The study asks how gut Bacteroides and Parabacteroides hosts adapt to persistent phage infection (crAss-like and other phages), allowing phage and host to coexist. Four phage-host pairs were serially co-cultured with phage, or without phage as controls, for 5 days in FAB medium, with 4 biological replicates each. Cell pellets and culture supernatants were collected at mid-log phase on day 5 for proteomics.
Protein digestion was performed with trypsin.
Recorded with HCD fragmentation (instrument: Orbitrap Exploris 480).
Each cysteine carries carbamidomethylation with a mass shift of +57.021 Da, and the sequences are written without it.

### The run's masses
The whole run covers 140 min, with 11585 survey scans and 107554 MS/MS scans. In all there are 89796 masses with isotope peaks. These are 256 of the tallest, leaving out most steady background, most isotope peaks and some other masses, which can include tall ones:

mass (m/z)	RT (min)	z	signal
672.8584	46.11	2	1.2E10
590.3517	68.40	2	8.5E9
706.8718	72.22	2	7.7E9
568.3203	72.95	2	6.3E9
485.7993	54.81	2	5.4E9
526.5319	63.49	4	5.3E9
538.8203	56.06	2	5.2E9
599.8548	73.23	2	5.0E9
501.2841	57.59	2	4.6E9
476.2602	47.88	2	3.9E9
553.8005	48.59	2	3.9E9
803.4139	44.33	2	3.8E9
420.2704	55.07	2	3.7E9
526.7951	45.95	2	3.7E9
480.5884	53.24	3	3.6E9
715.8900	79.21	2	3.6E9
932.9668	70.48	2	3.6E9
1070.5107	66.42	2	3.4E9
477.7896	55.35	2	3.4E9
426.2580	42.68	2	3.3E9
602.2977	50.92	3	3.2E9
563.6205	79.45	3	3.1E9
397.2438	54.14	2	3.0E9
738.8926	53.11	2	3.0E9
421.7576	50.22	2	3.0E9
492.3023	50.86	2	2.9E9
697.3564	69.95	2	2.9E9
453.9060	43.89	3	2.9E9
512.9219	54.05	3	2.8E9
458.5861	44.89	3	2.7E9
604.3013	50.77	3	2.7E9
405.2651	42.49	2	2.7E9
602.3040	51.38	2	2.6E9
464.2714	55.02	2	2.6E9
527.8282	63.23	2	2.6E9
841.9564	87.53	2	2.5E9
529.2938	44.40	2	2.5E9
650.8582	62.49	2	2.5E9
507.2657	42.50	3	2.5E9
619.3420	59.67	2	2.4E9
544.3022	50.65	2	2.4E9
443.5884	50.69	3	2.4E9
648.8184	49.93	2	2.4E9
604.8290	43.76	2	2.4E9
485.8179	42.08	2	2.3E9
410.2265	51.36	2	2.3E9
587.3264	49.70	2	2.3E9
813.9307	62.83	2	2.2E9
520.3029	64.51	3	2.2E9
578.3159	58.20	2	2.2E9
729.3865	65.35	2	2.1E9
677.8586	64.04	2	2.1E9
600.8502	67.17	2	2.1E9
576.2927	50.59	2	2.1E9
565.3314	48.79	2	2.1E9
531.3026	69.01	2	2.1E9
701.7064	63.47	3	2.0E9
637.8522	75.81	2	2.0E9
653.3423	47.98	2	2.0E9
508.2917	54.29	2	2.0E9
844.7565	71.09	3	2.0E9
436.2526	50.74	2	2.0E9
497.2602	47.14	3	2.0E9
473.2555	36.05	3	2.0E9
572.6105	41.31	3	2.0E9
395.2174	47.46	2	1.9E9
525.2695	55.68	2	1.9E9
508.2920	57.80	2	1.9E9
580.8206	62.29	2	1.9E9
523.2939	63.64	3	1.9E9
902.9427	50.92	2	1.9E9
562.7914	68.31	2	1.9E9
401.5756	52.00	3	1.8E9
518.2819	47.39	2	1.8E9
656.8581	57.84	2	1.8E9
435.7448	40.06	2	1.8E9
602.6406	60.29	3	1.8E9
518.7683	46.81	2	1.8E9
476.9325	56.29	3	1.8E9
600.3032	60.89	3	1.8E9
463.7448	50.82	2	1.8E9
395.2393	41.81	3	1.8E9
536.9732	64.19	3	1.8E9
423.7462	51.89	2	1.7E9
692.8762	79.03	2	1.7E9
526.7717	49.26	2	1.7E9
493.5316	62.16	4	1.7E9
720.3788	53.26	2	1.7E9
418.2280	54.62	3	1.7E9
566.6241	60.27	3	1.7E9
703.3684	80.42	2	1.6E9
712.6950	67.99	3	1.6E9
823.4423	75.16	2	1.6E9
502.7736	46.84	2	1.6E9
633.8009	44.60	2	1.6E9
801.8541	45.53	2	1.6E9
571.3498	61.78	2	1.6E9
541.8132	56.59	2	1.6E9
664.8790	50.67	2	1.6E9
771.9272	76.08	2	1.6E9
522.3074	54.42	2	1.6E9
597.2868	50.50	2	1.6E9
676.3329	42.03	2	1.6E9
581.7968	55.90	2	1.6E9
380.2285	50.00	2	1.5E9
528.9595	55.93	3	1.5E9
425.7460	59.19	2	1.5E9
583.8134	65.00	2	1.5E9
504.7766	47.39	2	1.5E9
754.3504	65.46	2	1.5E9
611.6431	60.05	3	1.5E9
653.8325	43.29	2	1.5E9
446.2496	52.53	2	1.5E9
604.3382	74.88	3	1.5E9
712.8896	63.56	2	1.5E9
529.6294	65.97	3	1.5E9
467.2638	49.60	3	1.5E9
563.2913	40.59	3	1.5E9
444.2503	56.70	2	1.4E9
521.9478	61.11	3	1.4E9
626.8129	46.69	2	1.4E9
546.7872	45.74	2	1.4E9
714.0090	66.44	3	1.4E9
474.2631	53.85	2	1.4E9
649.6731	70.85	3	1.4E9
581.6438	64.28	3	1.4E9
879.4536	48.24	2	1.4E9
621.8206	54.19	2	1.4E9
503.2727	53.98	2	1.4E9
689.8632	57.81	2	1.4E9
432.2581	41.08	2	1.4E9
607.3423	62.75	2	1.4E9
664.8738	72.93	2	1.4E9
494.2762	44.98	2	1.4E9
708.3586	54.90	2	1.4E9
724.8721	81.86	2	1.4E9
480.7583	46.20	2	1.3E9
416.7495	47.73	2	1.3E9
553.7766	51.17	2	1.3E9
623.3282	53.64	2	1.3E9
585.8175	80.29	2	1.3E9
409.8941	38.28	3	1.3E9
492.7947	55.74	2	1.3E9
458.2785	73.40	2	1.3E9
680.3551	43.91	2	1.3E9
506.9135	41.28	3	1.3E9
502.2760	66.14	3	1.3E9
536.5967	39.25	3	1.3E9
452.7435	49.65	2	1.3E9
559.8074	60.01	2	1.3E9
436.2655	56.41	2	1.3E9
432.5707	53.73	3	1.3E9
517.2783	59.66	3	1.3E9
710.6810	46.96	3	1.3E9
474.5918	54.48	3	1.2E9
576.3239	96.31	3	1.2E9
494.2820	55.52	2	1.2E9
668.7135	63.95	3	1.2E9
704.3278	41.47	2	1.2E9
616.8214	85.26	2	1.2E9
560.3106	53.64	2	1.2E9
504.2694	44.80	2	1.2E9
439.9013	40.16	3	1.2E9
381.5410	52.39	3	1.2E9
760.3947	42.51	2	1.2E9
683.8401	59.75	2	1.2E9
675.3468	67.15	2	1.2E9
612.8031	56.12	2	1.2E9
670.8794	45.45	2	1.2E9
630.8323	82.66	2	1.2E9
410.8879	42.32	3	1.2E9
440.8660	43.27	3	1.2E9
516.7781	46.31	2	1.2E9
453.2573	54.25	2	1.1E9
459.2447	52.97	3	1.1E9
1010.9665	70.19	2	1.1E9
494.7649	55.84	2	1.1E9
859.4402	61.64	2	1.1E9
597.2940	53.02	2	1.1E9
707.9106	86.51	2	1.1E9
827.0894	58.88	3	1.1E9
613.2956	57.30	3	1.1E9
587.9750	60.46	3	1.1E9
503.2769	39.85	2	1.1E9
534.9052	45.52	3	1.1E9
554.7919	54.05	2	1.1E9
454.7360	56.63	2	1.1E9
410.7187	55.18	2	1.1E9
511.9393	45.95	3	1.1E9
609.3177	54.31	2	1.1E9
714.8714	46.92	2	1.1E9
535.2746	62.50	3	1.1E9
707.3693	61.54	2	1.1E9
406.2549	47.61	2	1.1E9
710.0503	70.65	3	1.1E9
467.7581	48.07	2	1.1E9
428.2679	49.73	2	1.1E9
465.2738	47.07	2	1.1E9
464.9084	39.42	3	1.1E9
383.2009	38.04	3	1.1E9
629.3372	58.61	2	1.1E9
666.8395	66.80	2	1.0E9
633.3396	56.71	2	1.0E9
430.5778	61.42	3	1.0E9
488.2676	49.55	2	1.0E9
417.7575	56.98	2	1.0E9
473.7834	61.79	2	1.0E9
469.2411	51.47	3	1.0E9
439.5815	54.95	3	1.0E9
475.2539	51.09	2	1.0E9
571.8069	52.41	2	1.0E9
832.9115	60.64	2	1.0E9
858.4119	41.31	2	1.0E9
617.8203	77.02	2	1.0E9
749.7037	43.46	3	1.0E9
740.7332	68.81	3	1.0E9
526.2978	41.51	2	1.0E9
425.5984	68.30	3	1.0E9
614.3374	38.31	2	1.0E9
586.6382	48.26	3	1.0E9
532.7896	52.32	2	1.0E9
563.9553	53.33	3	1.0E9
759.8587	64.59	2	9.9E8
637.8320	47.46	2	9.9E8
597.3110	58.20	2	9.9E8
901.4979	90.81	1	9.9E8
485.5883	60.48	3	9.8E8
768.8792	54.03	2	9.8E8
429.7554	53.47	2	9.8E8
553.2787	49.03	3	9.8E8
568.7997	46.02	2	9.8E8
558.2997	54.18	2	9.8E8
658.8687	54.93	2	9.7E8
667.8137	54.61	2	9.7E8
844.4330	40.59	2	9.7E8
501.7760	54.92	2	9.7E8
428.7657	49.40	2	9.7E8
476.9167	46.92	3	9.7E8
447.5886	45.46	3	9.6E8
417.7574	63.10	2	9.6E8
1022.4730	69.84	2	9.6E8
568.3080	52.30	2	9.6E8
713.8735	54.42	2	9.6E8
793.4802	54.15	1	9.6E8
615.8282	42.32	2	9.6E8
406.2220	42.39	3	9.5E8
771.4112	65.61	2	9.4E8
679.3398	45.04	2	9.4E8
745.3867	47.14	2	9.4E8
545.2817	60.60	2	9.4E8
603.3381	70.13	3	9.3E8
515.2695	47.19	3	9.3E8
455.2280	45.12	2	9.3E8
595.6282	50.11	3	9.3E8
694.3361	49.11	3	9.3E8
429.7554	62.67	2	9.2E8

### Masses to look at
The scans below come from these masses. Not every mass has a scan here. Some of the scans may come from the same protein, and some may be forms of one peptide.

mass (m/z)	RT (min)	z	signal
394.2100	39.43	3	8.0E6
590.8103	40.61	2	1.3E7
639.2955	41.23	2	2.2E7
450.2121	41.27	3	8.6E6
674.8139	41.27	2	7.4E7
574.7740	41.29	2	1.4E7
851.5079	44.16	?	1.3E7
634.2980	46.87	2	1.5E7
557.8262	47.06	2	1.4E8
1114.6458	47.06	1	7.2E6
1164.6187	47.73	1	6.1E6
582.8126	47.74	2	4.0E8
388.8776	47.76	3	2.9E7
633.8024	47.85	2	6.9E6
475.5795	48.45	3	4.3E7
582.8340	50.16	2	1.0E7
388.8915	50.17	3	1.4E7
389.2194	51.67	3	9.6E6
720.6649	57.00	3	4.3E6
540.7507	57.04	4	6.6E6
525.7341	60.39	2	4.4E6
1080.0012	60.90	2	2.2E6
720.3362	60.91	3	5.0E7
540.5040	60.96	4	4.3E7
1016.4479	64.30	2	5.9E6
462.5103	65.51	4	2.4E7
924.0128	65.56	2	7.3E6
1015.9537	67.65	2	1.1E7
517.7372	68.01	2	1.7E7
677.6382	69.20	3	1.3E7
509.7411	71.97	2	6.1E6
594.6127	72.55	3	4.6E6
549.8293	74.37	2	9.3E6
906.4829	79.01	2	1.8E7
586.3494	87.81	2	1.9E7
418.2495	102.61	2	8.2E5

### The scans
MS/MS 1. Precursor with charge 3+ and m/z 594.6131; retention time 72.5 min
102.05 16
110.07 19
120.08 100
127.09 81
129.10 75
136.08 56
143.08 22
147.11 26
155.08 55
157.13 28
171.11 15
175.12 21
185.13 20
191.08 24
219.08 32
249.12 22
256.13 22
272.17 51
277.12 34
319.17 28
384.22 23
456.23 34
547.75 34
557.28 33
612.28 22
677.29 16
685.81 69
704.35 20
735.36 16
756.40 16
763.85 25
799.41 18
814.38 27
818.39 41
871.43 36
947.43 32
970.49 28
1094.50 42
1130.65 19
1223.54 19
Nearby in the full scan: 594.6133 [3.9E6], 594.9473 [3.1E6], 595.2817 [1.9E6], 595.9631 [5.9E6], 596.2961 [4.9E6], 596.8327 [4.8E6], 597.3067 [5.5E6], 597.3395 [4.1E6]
Candidate peptides:
#1 GPTGVFEFENFTHGSR - near certain, 99%
From: Phosphoglycerate kinase (pgk, A0A3E4KSP8, Bacteroides intestinalis)
Peak annotations: y1 175.12, y3 319.17, y4 456.23, y5 557.28, y6 704.35, y7 818.39, y8 947.43, y9 1094.50, y9++ 547.75, y10 1223.54, y10++ 612.28, y11++ 685.81, y13++ 763.85, y14++ 814.38, b2 155.08, b3 256.13, y11-NH3++ 677.29, a2 127.09, int(FT) 249.12, int(FE) 277.12, Imm-E 102.05, Imm-H 110.07, Imm-F 120.08

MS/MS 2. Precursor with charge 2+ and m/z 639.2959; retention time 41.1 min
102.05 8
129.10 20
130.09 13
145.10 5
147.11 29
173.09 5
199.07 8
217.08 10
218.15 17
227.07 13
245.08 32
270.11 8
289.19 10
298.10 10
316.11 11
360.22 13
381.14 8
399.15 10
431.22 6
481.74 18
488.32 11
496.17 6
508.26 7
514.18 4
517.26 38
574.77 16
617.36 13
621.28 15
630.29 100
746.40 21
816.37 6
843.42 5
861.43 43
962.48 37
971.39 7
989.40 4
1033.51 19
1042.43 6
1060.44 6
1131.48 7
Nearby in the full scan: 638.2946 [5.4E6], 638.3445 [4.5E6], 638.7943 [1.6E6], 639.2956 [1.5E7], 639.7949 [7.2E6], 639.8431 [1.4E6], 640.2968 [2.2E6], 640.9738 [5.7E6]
Candidate peptides:
#1 EDATDEEKAAAK - near certain, 99%
From: Phosphoglycerate kinase (pgk, A0A3E4KSP8, Bacteroides intestinalis)
Peak annotations: y1 147.11, y2 218.15, y3 289.19, y4 360.22, y5 488.32, y6 617.36, y7 746.40, y8 861.43, y8++ 431.22, y9 962.48, y9++ 481.74, y10 1033.51, y10++ 517.26, y11++ 574.77, b2 245.08, b3 316.11, b9 989.40, b10 1060.44, b11 1131.48, y1-H2O 129.10, y1-NH3 130.09, y8-H2O 843.42, y10-H2O++ 508.26, b2-H2O 227.07, b3-H2O 298.10, b4-H2O 399.15, b5-H2O 514.18, b9-H2O 971.39, b10-H2O 1042.43, a1 102.05, a2 217.08, p-H2O++ 630.29, int(AT-CO) 145.10, int(AT) 173.09

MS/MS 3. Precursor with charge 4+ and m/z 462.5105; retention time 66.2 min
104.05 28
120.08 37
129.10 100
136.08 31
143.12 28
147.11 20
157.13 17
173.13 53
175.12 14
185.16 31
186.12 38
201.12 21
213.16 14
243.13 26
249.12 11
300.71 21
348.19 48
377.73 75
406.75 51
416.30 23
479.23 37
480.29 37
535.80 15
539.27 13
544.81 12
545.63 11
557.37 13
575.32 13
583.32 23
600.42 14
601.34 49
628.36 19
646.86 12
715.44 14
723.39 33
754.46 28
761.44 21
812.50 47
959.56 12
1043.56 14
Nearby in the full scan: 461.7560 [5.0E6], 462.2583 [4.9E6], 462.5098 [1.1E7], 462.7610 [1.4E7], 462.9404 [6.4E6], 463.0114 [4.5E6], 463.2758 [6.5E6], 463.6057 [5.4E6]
Candidate peptides:
#1 VLNDIKRPFTAIMGGSK - very likely, 90%
From: Phosphoglycerate kinase (pgk, A0A3E4KSP8, Bacteroides intestinalis)
Peak annotations: y1 147.11, y4 348.19, y5 479.23, y12++ 646.86, y15+++ 545.63, y16+++ 583.32, b2 213.16, b11++ 628.36, y1-H2O 129.10, a2 185.16, Imm-M 104.05, Imm-F 120.08

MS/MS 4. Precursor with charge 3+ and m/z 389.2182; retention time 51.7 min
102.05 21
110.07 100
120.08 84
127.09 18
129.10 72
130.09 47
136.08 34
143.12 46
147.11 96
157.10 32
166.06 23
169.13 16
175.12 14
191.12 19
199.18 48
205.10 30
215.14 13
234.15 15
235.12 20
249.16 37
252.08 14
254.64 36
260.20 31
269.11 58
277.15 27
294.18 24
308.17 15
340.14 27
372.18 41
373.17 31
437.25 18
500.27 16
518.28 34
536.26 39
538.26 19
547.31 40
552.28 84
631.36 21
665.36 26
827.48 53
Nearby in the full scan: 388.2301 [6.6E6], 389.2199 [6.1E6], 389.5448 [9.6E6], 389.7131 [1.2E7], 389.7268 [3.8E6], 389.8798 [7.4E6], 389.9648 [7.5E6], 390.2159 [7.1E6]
Candidate peptides:
#1 IFTDVIKN(+0.98)SK - long shot, 35%
#2 GPHLMTTAPIK - long shot, 25%
Different peptides fit this precursor.
From: Phosphoglycerate kinase (pgk, A0A3E4KSP8, Bacteroides intestinalis), if the peptide is right
Peak annotations for the leading candidate: y1 147.11, y2 234.15, y1-H2O 129.10, y1-NH3 130.09, y9-NH3++ 518.28, Imm-F 120.08

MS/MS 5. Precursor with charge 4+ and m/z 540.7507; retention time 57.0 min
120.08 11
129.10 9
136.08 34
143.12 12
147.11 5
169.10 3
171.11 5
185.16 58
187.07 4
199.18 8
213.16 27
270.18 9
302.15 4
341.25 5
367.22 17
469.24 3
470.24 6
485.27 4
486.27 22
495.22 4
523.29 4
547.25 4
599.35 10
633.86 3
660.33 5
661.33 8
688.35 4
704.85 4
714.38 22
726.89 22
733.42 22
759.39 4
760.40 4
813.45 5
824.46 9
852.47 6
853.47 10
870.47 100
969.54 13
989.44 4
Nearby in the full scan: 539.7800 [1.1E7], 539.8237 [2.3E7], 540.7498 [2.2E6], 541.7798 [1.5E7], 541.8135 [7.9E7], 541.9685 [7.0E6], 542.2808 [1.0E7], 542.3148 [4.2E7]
Candidate peptides:
#1 KLASYADCYVN(+0.98)DAFGTAHR - toss-up, 60%
From: Phosphoglycerate kinase (pgk, A0A3E4KSP8, Bacteroides intestinalis), if the peptide is right
Peak annotations: y6 688.35, y7 759.39, y9 989.44, y9++ 495.22, Imm-F 120.08, Imm-Y 136.08

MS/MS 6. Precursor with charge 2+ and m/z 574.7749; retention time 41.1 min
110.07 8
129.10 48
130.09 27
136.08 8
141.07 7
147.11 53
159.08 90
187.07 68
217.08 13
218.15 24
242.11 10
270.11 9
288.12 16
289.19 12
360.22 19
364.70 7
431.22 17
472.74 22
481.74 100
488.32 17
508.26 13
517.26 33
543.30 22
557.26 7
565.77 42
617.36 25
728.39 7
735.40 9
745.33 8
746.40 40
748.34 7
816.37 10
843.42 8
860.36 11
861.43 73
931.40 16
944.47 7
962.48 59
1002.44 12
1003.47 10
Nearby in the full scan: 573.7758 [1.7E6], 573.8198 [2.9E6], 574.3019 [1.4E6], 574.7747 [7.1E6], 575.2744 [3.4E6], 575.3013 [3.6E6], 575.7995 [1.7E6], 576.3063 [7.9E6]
Compared with scan 2, this peptide measures about 129.04 Da lighter. Shared peaks include that scan's y5, y6, y7, y8, y8++, y9, y9++ and y10++. Shifted by that mass: that scan's b3 to 187.07 (b2 here), b9 to 860.36 (b8 here), b10 to 931.40 (b9 here), b11 to 1002.44 (b10 here).
Candidate peptides:
#1 DATDEEKAAAK - near certain, 99%
From: Phosphoglycerate kinase (pgk, A0A3E4KSP8, Bacteroides intestinalis)
Peak annotations: y1 147.11, y2 218.15, y3 289.19, y4 360.22, y5 488.32, y6 617.36, y7 746.40, y8 861.43, y8++ 431.22, y9 962.48, y9++ 481.74, y10++ 517.26, b2 187.07, b3 288.12, b8 860.36, b9 931.40, b10 1002.44, y1-H2O 129.10, y1-NH3 130.09, y7-H2O 728.39, y7-H2O++ 364.70, y8-H2O 843.42, y9-H2O 944.47, y9-H2O++ 472.74, y10-H2O++ 508.26, b3-H2O 270.11, a2 159.08, p-H2O++ 565.77, int(TD) 217.08

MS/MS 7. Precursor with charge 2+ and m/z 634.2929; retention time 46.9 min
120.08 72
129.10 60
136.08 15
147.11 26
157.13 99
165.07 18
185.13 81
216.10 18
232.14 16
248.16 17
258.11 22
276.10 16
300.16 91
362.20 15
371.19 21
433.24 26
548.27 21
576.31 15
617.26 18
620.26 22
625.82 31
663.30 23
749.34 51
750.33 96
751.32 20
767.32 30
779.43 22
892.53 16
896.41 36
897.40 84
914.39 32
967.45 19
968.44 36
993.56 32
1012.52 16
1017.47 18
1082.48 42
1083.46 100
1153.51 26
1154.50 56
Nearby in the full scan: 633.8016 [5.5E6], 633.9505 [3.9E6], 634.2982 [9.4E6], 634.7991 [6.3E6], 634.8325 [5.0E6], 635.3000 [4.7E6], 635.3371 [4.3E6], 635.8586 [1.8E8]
Candidate peptides:
#1 IADAFSN(+0.98)DANTK - near certain, 99%
From: Phosphoglycerate kinase (pgk, A0A3E4KSP8, Bacteroides intestinalis)
Peak annotations: y1 147.11, y2 248.16, y3 362.20, y4 433.24, y5 548.27, y6 663.30, y7 750.33, y8 897.40, y9 968.44, y10 1083.46, y11 1154.50, b2 185.13, b3 300.16, b4 371.19, y1-H2O 129.10, a2 157.13, int(NT) 216.10, int(ADA) 258.11, Imm-F 120.08

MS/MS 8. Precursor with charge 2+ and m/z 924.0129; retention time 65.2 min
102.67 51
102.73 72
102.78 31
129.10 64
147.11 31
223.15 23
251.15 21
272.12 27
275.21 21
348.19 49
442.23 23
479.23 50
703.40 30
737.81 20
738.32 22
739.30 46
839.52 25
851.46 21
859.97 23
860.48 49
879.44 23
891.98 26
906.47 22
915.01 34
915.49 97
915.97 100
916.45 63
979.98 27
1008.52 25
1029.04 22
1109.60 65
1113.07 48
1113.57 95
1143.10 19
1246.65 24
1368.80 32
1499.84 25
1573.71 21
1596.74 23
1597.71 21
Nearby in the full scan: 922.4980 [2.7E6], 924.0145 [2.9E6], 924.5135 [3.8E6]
Same neutral mass as scan 3, at another charge. Shared peaks include scan 3's y1, y4 and y5.
Candidate peptides:
#1 VLNDIKRPFTAIMGGSK - very likely, 90%
From: Phosphoglycerate kinase (pgk, A0A3E4KSP8, Bacteroides intestinalis)
Peak annotations: y1 147.11, y4 348.19, y5 479.23, y10 1008.52, y13++ 703.40, b4 442.23, b7 839.52, b12 1368.80, b13 1499.84, y1-H2O 129.10, p-H2O++ 915.01, p-NH3++ 915.49

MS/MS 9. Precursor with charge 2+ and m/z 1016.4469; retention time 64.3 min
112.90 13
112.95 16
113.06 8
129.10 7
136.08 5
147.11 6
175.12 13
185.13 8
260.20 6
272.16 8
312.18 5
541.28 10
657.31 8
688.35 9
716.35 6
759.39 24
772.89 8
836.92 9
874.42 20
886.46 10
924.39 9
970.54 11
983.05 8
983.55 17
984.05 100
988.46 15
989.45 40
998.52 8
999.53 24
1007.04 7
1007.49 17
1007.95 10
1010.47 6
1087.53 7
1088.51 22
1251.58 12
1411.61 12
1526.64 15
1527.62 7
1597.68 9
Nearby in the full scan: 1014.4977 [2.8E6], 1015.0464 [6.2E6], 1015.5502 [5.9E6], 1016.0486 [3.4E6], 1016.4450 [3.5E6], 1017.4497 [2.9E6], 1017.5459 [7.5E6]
Candidate peptides:
#1 LASYADCYVN(+0.98)DAFGTAHR - near certain, 98%
From: Phosphoglycerate kinase (pgk, A0A3E4KSP8, Bacteroides intestinalis)
Peak annotations: y1 175.12, y2 312.18, y5 541.28, y6 688.35, y7 759.39, y8 874.42, y9 989.45, y10 1088.51, y11 1251.58, y12 1411.61, y13 1526.64, y14 1597.68, y16++ 924.39, b2 185.13, b3 272.16, Imm-Y 136.08

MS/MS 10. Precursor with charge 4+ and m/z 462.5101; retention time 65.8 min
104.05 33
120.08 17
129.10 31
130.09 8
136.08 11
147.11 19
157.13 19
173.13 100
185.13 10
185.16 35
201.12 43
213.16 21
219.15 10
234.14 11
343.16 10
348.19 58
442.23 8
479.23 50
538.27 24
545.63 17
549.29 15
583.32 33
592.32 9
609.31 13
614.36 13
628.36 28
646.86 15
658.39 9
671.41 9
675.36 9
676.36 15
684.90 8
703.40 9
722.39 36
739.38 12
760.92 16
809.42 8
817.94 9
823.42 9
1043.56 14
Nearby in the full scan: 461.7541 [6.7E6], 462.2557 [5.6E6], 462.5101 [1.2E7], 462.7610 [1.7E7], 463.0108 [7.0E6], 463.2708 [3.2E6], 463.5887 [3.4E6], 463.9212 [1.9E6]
Same neutral mass as scan 8, at another charge. The peaks in common include that scan's b4, y1, y4, y5 and y13++.
Candidate peptides:
#1 VLNDIKRPFTAIMGGSK - near certain, 99%
From: Phosphoglycerate kinase (pgk, A0A3E4KSP8, Bacteroides intestinalis)
Peak annotations: y1 147.11, y2 234.14, y4 348.19, y5 479.23, y6 592.32, y12++ 646.86, y13++ 703.40, y14++ 760.92, y15++ 817.94, y15+++ 545.63, y16+++ 583.32, b2 213.16, b4 442.23, b11++ 628.36, b12++ 684.90, y1-H2O 129.10, y1-NH3 130.09, y15-NH3++ 809.42, a2 185.16, int(AI-CO) 157.13, int(AI) 185.13, int(LND) 343.16, Imm-M 104.05, Imm-F 120.08

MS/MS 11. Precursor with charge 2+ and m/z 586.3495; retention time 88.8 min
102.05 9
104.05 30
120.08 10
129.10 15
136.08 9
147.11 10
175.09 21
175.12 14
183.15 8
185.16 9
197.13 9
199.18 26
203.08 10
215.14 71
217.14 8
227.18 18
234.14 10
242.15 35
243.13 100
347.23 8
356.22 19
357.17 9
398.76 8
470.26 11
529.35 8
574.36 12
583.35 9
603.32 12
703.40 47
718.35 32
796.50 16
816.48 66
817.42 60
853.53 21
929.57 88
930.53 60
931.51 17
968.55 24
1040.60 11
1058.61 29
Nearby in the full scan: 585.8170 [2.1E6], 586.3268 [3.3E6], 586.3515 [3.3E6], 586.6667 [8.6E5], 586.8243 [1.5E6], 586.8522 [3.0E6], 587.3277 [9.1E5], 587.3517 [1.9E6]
Candidate peptides:
#1 IEIIENLLSK - near certain, 99%
From: Phosphoglycerate kinase (pgk, A0A3E4KSP8, Bacteroides intestinalis)
Peak annotations: y1 147.11, y2 234.14, y3 347.23, y5 574.36, y6 703.40, y7 816.48, y8 929.57, y9 1058.61, b2 243.13, b3 356.22, y1-H2O 129.10, y9-H2O 1040.60, a2 215.14, int(II-CO) 199.18, int(II) 227.18, int(IEN) 357.17, int(IIEN) 470.26, Imm-E 102.05
Probably co-isolated: MADGPLGGLLAR (2+, m/z 585.82): y1 175.12, b2 203.08, y5 529.35, y8 796.50, y9 853.53, y10 968.55

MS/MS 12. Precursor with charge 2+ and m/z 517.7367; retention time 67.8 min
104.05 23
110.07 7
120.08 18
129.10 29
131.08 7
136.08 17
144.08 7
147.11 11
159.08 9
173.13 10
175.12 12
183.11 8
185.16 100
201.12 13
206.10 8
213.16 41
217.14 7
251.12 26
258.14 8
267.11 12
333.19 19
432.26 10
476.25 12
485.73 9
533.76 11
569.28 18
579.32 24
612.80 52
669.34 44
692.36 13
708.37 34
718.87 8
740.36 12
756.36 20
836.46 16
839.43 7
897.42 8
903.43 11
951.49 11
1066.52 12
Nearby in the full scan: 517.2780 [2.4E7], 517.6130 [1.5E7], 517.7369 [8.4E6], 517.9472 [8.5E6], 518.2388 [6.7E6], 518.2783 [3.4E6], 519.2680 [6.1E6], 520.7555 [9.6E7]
Candidate peptides:
#1 MFGYLM(+15.99)EK - very likely, 90%
From: Phosphoglycerate kinase (pgk, A0A3E4KSP8, Bacteroides intestinalis)
Peak annotations: y1 147.11, y6 756.36, y7 903.43, y1-H2O 129.10, y2-H2O 258.14, y6-CH4SO 692.36, y7-CH4SO 839.43, a2 251.12, Imm-M 104.05, Imm-F 120.08, Imm-Y 136.08
Probably co-isolated: LVLSADDKEFVGTR (3+, m/z 517.28): y1 175.12, b2 213.16, y3 333.19, y4 432.26, y5 579.32, y6 708.37, y7 836.46, y8 951.49, y9 1066.52

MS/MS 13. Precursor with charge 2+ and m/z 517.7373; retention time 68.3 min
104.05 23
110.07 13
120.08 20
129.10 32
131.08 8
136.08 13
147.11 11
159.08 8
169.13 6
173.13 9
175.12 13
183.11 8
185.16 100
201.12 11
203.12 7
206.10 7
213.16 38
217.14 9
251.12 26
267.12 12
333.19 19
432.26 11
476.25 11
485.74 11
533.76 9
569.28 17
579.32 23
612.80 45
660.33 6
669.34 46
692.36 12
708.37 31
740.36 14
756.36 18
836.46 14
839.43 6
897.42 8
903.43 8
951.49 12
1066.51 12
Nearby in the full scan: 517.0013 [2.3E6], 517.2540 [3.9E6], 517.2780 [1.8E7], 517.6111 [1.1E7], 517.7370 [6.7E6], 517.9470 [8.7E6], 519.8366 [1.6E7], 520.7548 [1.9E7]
The same precursor as scan 12 and at about the same time. Recurring here: that scan's y1, y6 and y7.
Candidate peptides:
#1 MFGYLM(+15.99)EK - very likely, 90%
From: Phosphoglycerate kinase (pgk, A0A3E4KSP8, Bacteroides intestinalis)
Peak annotations: y1 147.11, y6 756.36, y7 903.43, y1-H2O 129.10, y6-CH4SO 692.36, y7-CH4SO 839.43, a2 251.12, p-CH4SO++ 485.74, Imm-M 104.05, Imm-F 120.08, Imm-Y 136.08
Probably co-isolated: LVLSADDKEFVGTR (3+, m/z 517.28): y1 175.12, b2 213.16, y3 333.19, y4 432.26, y5 579.32, y6 708.37, y7 836.46, y8 951.49, y9 1066.51

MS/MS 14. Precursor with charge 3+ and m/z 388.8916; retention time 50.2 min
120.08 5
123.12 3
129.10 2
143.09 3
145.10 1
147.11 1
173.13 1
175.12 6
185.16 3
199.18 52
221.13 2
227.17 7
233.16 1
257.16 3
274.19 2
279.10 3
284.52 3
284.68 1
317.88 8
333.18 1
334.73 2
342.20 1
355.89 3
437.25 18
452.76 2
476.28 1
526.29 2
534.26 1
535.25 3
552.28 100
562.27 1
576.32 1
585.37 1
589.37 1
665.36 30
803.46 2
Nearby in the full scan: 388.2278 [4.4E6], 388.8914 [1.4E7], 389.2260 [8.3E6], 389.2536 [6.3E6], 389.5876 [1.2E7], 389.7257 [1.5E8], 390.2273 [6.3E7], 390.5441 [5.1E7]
Candidate peptides:
#1 IFTDVIKNSK - very likely, 90%
From: Phosphoglycerate kinase (pgk, A0A3E4KSP8, Bacteroides intestinalis)
Peak annotations: y1 147.11, y4 476.28, y5 589.37, y7 803.46, y8++ 452.76, y9++ 526.29, y1-H2O 129.10, a2 233.16, Imm-F 120.08

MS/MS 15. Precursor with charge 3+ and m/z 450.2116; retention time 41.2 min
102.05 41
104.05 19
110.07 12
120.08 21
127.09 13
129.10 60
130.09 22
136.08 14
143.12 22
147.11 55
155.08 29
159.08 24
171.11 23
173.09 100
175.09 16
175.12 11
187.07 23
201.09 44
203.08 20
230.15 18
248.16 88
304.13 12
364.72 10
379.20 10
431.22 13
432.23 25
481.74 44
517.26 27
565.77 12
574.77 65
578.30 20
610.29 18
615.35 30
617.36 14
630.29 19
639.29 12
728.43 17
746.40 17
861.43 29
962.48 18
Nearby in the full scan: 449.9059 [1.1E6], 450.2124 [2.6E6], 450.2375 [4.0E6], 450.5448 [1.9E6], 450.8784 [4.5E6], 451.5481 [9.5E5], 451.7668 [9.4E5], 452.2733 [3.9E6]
Against scan 2, the neutral mass is about 71.04 Da heavier. Shared peaks include scan 2's y6, y7, y8, y8++, y9, y9++, y10++ and y11++.
Candidate peptides:
#1 AEDATDEEKAAAK - near certain, 99%
From: Phosphoglycerate kinase (pgk, A0A3E4KSP8, Bacteroides intestinalis)
Peak annotations: y1 147.11, y6 617.36, y7 746.40, y8 861.43, y8++ 431.22, y9 962.48, y9++ 481.74, y10++ 517.26, y11++ 574.77, y12++ 639.29, b2 201.09, y1-H2O 129.10, y1-NH3 130.09, y11-H2O++ 565.77, y12-H2O++ 630.29, a2 173.09, int(DA-CO) 159.08, int(DA) 187.07, Imm-E 102.05

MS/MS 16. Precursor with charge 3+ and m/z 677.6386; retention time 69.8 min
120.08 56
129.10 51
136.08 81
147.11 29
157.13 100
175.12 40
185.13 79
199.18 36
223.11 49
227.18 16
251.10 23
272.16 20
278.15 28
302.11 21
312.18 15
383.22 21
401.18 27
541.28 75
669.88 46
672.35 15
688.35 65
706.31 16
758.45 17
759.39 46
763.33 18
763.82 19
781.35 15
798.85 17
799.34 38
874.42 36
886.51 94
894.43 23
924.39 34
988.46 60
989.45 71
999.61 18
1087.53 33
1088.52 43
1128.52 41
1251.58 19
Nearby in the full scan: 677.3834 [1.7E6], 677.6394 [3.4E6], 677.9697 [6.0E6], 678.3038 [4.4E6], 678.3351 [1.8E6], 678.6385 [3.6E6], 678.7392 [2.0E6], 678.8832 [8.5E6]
Relative to scan 9, this peptide measures about 0.99 Da lighter. Shared peaks include scan 9's b2, b3, y1, y2, y5, y6, y7 and y8. Moved by the same mass: that scan's y9 to 988.46, y10 to 1087.53.
Candidate peptides:
#1 LASYADCYVNDAFGTAHR - near certain, 99%
From: Phosphoglycerate kinase (pgk, A0A3E4KSP8, Bacteroides intestinalis)
Peak annotations: y1 175.12, y2 312.18, y3 383.22, y5 541.28, y6 688.35, y7 759.39, y8 874.42, y9 988.46, y10 1087.53, y13++ 763.33, y14++ 798.85, b2 185.13, b3 272.16, a2 157.13, int(SY-CO) 223.11, int(SY) 251.10, Imm-F 120.08, Imm-Y 136.08, y10 isotope 1088.52

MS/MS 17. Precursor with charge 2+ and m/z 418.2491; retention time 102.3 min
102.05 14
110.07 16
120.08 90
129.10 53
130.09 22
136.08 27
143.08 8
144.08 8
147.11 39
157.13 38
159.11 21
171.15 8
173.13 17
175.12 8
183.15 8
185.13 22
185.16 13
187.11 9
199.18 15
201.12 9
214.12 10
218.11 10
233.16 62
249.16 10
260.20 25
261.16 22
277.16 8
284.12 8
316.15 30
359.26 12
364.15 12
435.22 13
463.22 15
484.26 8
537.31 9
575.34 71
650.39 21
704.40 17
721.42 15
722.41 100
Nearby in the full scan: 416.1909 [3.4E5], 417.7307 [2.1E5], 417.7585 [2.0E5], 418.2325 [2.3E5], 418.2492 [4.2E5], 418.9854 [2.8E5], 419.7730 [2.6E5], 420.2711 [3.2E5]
Candidate peptides:
#1 IFTDVIK - very likely, 95%
From: Phosphoglycerate kinase (pgk, A0A3E4KSP8, Bacteroides intestinalis)
Peak annotations: y1 147.11, y2 260.20, y3 359.26, y5 575.34, y6 722.41, b2 261.16, y1-H2O 129.10, y1-NH3 130.09, y6-H2O 704.40, a2 233.16, int(TDV) 316.15, int(FTD) 364.15, int(FTDV) 463.22, Imm-F 120.08

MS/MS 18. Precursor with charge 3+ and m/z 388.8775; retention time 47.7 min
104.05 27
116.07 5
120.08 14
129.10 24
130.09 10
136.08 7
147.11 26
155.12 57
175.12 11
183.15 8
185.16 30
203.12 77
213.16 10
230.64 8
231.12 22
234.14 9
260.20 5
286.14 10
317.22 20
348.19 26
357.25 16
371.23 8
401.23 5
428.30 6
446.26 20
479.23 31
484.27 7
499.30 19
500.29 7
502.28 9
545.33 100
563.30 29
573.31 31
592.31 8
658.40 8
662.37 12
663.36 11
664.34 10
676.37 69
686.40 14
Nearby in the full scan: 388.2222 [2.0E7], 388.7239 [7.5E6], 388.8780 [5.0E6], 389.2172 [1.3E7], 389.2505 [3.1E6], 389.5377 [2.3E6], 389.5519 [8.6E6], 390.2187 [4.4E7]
Against scan 8, this peptide measures about 682.40 Da lighter. Shared peaks include scan 8's y1, y4 and y5. Shifted by that mass: scan 8's b12 to 686.40 (b6 here).
Candidate peptides:
#1 RPFTAIMGGSK - near certain, 99%
From: Phosphoglycerate kinase (pgk, A0A3E4KSP8, Bacteroides intestinalis)
Peak annotations: y1 147.11, y2 234.14, y4 348.19, y5 479.23, y6 592.31, b3 401.23, b4 502.28, b5 573.31, b6 686.40, y1-H2O 129.10, y1-NH3 130.09, y5-H2O++ 231.12, b4-H2O 484.27, a6 658.40, Imm-M 104.05, Imm-F 120.08

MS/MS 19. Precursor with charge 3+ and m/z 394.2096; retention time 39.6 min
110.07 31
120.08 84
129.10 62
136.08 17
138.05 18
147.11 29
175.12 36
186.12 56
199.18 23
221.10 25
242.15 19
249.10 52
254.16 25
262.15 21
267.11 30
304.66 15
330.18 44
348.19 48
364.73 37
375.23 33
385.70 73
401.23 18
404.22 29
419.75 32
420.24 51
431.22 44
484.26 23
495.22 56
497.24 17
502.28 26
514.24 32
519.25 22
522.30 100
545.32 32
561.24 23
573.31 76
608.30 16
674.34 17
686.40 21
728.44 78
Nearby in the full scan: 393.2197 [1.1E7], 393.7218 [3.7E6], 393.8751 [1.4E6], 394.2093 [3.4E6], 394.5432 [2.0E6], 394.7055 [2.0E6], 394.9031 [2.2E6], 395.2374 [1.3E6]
Relative to scan 18, this peptide measures about 16.00 Da heavier. Shared peaks include that scan's b3, b4, b5, b6, y1 and y4. Moved by the same mass: scan 18's y5 to 495.22, y6 to 608.30.
Candidate peptides:
#1 RPFTAIM(+15.99)GGSK - near certain, 99%
From: Phosphoglycerate kinase (pgk, A0A3E4KSP8, Bacteroides intestinalis)
Peak annotations: y1 147.11, y4 348.19, y5 495.22, y6 608.30, y6++ 304.66, b2 254.16, b3 401.23, b4 502.28, b5 573.31, b6 686.40, y1-H2O 129.10, y5-CH4SO 431.22, b4-H2O 484.26, a5 545.32, Imm-F 120.08

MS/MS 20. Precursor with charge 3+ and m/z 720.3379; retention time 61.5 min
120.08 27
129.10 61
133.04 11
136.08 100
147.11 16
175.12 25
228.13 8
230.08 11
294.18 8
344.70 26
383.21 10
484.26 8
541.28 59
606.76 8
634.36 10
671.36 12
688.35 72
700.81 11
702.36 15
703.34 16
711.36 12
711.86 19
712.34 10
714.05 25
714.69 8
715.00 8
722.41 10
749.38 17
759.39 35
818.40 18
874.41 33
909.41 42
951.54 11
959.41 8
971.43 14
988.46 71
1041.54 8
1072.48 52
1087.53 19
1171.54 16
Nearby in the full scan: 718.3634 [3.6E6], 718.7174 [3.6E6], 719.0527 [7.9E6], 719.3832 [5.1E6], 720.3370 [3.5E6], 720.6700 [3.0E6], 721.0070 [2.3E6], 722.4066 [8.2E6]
Relative to scan 16, this peptide measures about 128.10 Da heavier. Recurring here: scan 16's y1, y3, y5, y6, y7, y8, y9 and y10.
Candidate peptides:
#1 KLASYADCYVNDAFGTAHR - near certain, 99%
From: Phosphoglycerate kinase (pgk, A0A3E4KSP8, Bacteroides intestinalis)
Peak annotations: y1 175.12, y3 383.21, y4 484.26, y5 541.28, y6 688.35, y7 759.39, y8 874.41, y9 988.46, y10 1087.53, y17++ 959.41, b6 634.36, b7 749.38, b8 909.41, b9 1072.48, b10 1171.54, b12++ 700.81, y9-NH3 971.43, int(ND) 230.08, Imm-F 120.08, Imm-C(cam) 133.04, Imm-Y 136.08

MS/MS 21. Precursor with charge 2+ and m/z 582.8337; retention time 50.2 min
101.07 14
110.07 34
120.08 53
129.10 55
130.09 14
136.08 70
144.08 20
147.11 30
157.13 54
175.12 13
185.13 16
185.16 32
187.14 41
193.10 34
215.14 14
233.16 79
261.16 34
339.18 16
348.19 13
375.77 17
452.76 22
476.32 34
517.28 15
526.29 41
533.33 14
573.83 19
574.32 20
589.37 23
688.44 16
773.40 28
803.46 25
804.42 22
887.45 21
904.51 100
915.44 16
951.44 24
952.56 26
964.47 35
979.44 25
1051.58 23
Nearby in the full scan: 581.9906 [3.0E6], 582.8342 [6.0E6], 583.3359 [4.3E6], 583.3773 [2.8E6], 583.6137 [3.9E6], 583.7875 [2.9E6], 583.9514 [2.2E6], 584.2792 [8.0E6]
Same neutral mass as scan 14, at another charge and at about the same time. Recurring here: scan 14's y1, y5, y7, y8++ and y9++.
Candidate peptides:
#1 IFTDVIKNSK - near certain, 99%
From: Phosphoglycerate kinase (pgk, A0A3E4KSP8, Bacteroides intestinalis)
Peak annotations: y1 147.11, y3 348.19, y5 589.37, y6 688.44, y7 803.46, y8 904.51, y8++ 452.76, y9 1051.58, y9++ 526.29, b2 261.16, y1-H2O 129.10, y1-NH3 130.09, y9-H2O++ 517.28, a2 233.16, p-H2O++ 573.83, p-NH3++ 574.32, Imm-F 120.08

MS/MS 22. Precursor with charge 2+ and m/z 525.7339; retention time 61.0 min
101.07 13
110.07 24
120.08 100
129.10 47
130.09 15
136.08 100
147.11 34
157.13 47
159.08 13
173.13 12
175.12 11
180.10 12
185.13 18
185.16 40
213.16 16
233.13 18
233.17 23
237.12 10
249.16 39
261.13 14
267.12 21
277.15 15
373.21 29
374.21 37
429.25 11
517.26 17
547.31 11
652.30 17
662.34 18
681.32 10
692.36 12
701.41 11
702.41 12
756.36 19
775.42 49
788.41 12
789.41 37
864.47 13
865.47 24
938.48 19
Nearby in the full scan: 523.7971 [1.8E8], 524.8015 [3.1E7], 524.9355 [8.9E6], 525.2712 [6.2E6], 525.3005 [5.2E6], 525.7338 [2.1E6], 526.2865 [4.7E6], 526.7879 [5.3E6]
Candidate peptides:
#1 M(+15.99)FGYLM(+15.99)EK - very likely, 90%
From: Phosphoglycerate kinase (pgk, A0A3E4KSP8, Bacteroides intestinalis)
Peak annotations: y1 147.11, y6 756.36, y1-H2O 129.10, y1-NH3 130.09, y5-H2O 681.32, y6-CH4SO 692.36, a2 267.12, Imm-F 120.08, Imm-Y 136.08

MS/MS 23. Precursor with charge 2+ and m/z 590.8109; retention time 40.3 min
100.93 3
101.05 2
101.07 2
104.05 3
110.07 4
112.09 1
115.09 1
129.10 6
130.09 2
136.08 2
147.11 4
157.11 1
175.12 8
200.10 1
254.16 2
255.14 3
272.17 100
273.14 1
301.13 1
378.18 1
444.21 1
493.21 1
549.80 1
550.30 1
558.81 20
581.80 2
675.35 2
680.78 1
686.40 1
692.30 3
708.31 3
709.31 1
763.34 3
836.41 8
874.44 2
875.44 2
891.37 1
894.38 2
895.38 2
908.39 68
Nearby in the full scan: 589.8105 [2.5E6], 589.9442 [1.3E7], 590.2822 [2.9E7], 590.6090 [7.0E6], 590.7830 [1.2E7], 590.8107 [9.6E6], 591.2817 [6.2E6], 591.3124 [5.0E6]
Same neutral mass as scan 19, in a different charge state. The peaks in common include that scan's b2, b6 and y1.
Candidate peptides:
#1 RPFTAIM(+15.99)GGSK - very likely, 90%
From: Phosphoglycerate kinase (pgk, A0A3E4KSP8, Bacteroides intestinalis)
Peak annotations: y1 147.11, b2 254.16, b6 686.40, y1-H2O 129.10, y1-NH3 130.09, p-CH4SO++ 558.81, p-H2O++ 581.80, Imm-M 104.05, Imm-R-NH3 112.09
Probably co-isolated: KNTPYAAQMAAQDCAK (3+, m/z 589.94): y3 378.18, y4 493.21, y6 692.30, y7 763.34, b8 874.44, y8 894.38

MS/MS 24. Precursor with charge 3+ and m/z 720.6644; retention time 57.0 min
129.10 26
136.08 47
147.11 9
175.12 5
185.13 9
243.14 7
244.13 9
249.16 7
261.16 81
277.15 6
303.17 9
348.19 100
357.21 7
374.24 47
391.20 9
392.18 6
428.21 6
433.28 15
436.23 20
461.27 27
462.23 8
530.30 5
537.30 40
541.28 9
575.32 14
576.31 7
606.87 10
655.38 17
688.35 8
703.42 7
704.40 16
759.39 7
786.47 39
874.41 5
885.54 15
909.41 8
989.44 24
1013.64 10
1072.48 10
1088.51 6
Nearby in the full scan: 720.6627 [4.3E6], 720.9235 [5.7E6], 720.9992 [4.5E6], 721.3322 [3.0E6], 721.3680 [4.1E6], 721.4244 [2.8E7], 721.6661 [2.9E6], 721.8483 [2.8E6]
Relative to scan 20, this peptide measures about 0.98 Da heavier. Shared peaks include that scan's b8, b9, y1, y5, y6, y7 and y8. Moved by the same mass: scan 20's y9 to 989.44, y10 to 1088.51.
Candidate peptides:
#1 KLASYADCYVN(+0.98)DAFGTAHR - very likely, 90%
From: Phosphoglycerate kinase (pgk, A0A3E4KSP8, Bacteroides intestinalis)
Peak annotations: y1 175.12, y5 541.28, y6 688.35, y7 759.39, y8 874.41, y9 989.44, y10 1088.51, b8 909.41, b9 1072.48, Imm-Y 136.08

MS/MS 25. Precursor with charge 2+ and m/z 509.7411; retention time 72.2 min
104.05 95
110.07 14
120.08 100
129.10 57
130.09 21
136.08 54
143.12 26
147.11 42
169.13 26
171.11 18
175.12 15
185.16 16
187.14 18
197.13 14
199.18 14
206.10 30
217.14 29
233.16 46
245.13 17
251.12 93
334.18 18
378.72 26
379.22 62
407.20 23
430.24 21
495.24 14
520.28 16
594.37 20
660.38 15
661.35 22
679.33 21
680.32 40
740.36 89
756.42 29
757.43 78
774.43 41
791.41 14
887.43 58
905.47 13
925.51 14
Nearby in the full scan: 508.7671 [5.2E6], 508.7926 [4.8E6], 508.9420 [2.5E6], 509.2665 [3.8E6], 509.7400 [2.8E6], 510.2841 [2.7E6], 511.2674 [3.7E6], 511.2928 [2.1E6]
Relative to scan 12, this peptide measures about 15.99 Da lighter. Recurring here: scan 12's y1. Moved by the same mass: scan 12's y6 to 740.36, y7 to 887.43.
Candidate peptides:
#1 MFGYLMEK - near certain, 99%
From: Phosphoglycerate kinase (pgk, A0A3E4KSP8, Bacteroides intestinalis)
Peak annotations: y1 147.11, y3 407.20, y4 520.28, y6 740.36, y7 887.43, y1-H2O 129.10, y1-NH3 130.09, a2 251.12, int(LM-CO) 217.14, int(LM) 245.13, int(GYL) 334.18, Imm-M 104.05, Imm-F 120.08, Imm-Y 136.08

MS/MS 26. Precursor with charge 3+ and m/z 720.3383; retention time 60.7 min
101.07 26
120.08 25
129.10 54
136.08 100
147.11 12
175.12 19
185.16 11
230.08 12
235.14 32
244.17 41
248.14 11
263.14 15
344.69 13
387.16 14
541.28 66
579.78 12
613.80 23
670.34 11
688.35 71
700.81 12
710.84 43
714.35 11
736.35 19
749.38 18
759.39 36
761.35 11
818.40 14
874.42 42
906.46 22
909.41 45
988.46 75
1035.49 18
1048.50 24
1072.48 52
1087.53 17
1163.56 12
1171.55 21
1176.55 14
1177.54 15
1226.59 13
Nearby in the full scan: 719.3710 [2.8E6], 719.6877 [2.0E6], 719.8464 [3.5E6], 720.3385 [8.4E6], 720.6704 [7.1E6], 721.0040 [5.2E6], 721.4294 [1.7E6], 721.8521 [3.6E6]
Same precursor as scan 20. Shared peaks include scan 20's b12++, y1, y5, y6, y7, y8, y9 and y10.
Candidate peptides:
#1 KLASYADCYVNDAFGTAHR - near certain, 99%
From: Phosphoglycerate kinase (pgk, A0A3E4KSP8, Bacteroides intestinalis)
Peak annotations: y1 175.12, y5 541.28, y6 688.35, y7 759.39, y8 874.42, y9 988.46, y10 1087.53, b7 749.38, b8 909.41, b9 1072.48, b10 1171.55, b12++ 700.81, y6-H2O 670.34, int(ND) 230.08, int(YV-CO) 235.14, int(YV) 263.14, Imm-F 120.08, Imm-Y 136.08

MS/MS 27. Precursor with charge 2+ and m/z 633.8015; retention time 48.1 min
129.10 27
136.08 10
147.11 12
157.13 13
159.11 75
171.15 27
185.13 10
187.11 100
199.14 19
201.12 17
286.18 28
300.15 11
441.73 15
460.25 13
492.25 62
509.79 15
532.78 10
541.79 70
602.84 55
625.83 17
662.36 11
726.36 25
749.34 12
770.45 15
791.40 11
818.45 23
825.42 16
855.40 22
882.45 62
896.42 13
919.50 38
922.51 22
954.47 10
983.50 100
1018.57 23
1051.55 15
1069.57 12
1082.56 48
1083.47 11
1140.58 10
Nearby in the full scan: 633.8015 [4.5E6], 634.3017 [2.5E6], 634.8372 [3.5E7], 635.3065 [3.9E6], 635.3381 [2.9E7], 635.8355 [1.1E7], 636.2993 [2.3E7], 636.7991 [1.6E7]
Relative to scan 7, the neutral mass is about 0.98 Da lighter. Recurring here: that scan's b2, b3 and y1. Moved by the same mass: that scan's y7 to 749.34.
Candidate peptides:
#1 IADAFSNDANTK - very likely, 90%
From: Phosphoglycerate kinase (pgk, A0A3E4KSP8, Bacteroides intestinalis)
Peak annotations: y1 147.11, y7 749.34, b2 185.13, b3 300.15, y1-H2O 129.10, a2 157.13

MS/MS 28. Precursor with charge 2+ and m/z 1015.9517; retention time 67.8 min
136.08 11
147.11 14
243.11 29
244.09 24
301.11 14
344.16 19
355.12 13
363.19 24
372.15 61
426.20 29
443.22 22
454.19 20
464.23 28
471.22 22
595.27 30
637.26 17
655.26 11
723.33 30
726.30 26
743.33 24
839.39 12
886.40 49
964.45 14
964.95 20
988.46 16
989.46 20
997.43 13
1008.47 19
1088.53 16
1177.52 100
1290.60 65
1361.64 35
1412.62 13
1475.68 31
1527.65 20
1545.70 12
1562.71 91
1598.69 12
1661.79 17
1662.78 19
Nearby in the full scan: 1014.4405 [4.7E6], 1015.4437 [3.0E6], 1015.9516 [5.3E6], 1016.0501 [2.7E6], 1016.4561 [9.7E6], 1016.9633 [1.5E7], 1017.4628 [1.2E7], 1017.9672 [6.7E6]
Candidate peptides:
#1 LASYADCYVNDAFGTAHR - toss-up, 60%
From: Phosphoglycerate kinase (pgk, A0A3E4KSP8, Bacteroides intestinalis), if the peptide is right
Peak annotations: y9 988.46, Imm-Y 136.08

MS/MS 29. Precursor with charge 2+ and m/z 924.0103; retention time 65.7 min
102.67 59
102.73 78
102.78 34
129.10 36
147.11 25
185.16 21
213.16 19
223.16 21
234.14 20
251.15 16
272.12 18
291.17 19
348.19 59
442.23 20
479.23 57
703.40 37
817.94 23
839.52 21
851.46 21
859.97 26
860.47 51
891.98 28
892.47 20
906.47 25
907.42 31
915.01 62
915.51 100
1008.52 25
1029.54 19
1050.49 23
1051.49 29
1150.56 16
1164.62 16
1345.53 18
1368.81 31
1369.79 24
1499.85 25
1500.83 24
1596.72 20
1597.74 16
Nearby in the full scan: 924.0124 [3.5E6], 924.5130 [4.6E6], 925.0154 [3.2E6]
Same precursor as scan 8. Recurring here: scan 8's b4, b12, b13, y1, y4, y5, y10 and y13++.
Candidate peptides:
#1 VLNDIKRPFTAIMGGSK - near certain, 99%
From: Phosphoglycerate kinase (pgk, A0A3E4KSP8, Bacteroides intestinalis)
Peak annotations: y1 147.11, y2 234.14, y3 291.17, y4 348.19, y5 479.23, y10 1008.52, y11 1164.62, y13++ 703.40, y15++ 817.94, b2 213.16, b4 442.23, b12 1368.81, b13 1499.85, y1-H2O 129.10, a2 185.16, p-H2O++ 915.01, p-NH3++ 915.51

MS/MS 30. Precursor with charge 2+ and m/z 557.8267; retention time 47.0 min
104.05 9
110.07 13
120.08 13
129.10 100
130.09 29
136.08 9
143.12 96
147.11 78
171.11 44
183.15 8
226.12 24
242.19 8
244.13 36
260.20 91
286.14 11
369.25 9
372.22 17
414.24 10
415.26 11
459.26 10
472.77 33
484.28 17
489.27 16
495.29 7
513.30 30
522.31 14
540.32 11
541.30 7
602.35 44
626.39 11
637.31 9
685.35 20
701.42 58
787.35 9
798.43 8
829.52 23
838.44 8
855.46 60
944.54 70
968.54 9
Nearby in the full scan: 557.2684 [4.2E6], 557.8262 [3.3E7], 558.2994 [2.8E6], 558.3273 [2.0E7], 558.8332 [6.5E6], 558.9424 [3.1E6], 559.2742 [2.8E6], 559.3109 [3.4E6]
Candidate peptides:
#1 AVDKVLNDIK - near certain, 99%
From: Phosphoglycerate kinase (pgk, A0A3E4KSP8, Bacteroides intestinalis)
Peak annotations: y1 147.11, y2 260.20, y4 489.27, y5 602.35, y6 701.42, y7 829.52, y7++ 415.26, y8 944.54, y8++ 472.77, y9++ 522.31, b2 171.11, b3 286.14, b4 414.24, b5 513.30, b6 626.39, b8 855.46, b9 968.54, y1-H2O 129.10, y1-NH3 130.09, y2-H2O 242.19, b5-H2O 495.29, b8-NH3 838.44, a2 143.12, int(DK) 244.13

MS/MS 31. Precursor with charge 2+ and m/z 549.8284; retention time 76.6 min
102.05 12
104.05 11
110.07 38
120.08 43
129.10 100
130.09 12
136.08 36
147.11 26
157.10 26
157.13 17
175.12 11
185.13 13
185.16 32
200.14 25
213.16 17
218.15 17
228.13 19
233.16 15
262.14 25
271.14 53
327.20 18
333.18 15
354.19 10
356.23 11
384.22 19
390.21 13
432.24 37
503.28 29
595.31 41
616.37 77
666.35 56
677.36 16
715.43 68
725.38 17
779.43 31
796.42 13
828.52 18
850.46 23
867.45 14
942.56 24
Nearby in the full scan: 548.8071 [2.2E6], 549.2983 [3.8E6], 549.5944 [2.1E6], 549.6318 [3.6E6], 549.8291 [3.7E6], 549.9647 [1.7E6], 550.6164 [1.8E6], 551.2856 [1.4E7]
Candidate peptides:
#1 GVNLVLAVDAK - near certain, 99%
From: Phosphoglycerate kinase (pgk, A0A3E4KSP8, Bacteroides intestinalis)
Peak annotations: y1 147.11, y2 218.15, y3 333.18, y4 432.24, y5 503.28, y6 616.37, y7 715.43, y8 828.52, y9 942.56, b2 157.10, b3 271.14, b4 384.22, y1-NH3 130.09, y2-H2O 200.14, a2 129.10, a4 356.23, int(LA-CO) 157.13, int(LA) 185.13, int(NL) 228.13
Probably co-isolated: IVNEPTAAALAYGLDK (3+, m/z 549.30): b2 213.16, y2 262.14, b3 327.20, y5 595.31, y6 666.35, b7 725.38, y7 779.43, b8 796.42, y8 850.46, b9 867.45

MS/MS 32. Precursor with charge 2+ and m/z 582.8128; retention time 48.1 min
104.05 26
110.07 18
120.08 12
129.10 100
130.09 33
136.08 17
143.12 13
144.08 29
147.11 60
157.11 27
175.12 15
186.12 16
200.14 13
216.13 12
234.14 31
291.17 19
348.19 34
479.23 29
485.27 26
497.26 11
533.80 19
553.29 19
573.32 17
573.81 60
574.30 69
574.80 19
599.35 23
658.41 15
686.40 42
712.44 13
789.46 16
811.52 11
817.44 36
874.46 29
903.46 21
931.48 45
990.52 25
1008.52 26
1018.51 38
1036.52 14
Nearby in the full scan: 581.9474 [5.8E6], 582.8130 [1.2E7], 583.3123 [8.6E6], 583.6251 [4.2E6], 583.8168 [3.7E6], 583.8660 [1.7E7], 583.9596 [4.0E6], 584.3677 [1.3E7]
Same neutral mass as scan 18, at another charge and at about the same time. The peaks in common include scan 18's b5, b6, y1, y2, y4 and y5.
Candidate peptides:
#1 RPFTAIMGGSK - near certain, 99%
From: Phosphoglycerate kinase (pgk, A0A3E4KSP8, Bacteroides intestinalis)
Peak annotations: y1 147.11, y2 234.14, y3 291.17, y4 348.19, y5 479.23, y10 1008.52, b5 573.32, b6 686.40, b7 817.44, b8 874.46, b9 931.48, b10 1018.51, y1-H2O 129.10, y1-NH3 130.09, y2-H2O 216.13, y10-H2O 990.52, a6 658.41, p-H2O++ 573.81, p-NH3++ 574.30, Imm-M 104.05, Imm-F 120.08

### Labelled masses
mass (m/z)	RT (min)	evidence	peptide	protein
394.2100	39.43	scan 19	RPFTAIM(+15.99)GGSK	pgk
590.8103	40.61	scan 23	RPFTAIM(+15.99)GGSK	pgk
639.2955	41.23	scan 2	EDATDEEKAAAK	pgk
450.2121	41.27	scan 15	AEDATDEEKAAAK	pgk
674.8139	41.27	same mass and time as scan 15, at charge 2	AEDATDEEKAAAK	pgk
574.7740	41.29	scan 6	DATDEEKAAAK	pgk
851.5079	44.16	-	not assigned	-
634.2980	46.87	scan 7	IADAFSN(+0.98)DANTK	pgk
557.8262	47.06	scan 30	AVDKVLNDIK	pgk
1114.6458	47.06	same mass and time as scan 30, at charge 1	AVDKVLNDIK	pgk
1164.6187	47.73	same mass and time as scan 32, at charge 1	RPFTAIMGGSK	pgk
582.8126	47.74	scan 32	RPFTAIMGGSK	pgk
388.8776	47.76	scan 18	RPFTAIMGGSK	pgk
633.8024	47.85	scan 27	IADAFSNDANTK	pgk
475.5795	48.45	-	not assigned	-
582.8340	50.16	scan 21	IFTDVIKNSK	pgk
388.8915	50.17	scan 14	IFTDVIKNSK	pgk
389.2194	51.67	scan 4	IFTDVIKN(+0.98)SK (only a guess)	pgk, if the peptide is right
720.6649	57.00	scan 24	KLASYADCYVN(+0.98)DAFGTAHR	pgk
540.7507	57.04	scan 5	KLASYADCYVN(+0.98)DAFGTAHR (uncertain)	pgk, if the peptide is right
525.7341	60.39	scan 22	M(+15.99)FGYLM(+15.99)EK	pgk
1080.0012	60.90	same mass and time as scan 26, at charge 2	KLASYADCYVNDAFGTAHR	pgk
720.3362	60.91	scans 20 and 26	KLASYADCYVNDAFGTAHR	pgk
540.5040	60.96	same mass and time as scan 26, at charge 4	KLASYADCYVNDAFGTAHR	pgk
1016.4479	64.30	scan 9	LASYADCYVN(+0.98)DAFGTAHR	pgk
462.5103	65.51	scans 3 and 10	VLNDIKRPFTAIMGGSK	pgk
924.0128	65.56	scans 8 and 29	VLNDIKRPFTAIMGGSK	pgk
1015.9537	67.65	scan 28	LASYADCYVNDAFGTAHR (uncertain)	pgk, if the peptide is right
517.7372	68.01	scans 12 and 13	MFGYLM(+15.99)EK	pgk
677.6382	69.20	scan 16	LASYADCYVNDAFGTAHR	pgk
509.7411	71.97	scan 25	MFGYLMEK	pgk
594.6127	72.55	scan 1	GPTGVFEFENFTHGSR	pgk
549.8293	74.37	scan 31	GVNLVLAVDAK	pgk
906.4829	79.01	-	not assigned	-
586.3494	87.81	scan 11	IEIIENLLSK	pgk
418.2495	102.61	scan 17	IFTDVIK	pgk

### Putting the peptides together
- Scans 1, 2, 3, 6, 7, 8, 9, 10, 11, 12, 13, 14, 15, 16, 17, 18, 19, 20, 21, 22, 23, 24, 25, 26, 27, 29, 30, 31 and 32: 15 peptides of Phosphoglycerate kinase (pgk, A0A3E4KSP8, Bacteroides intestinalis). These scans cover residues 129-141, 154-172, 190-197, 201-221, 226-235, 281-303, 326-335 and 341-356 of its 419 residues. Scans 4, 5 and 28 may belong here too.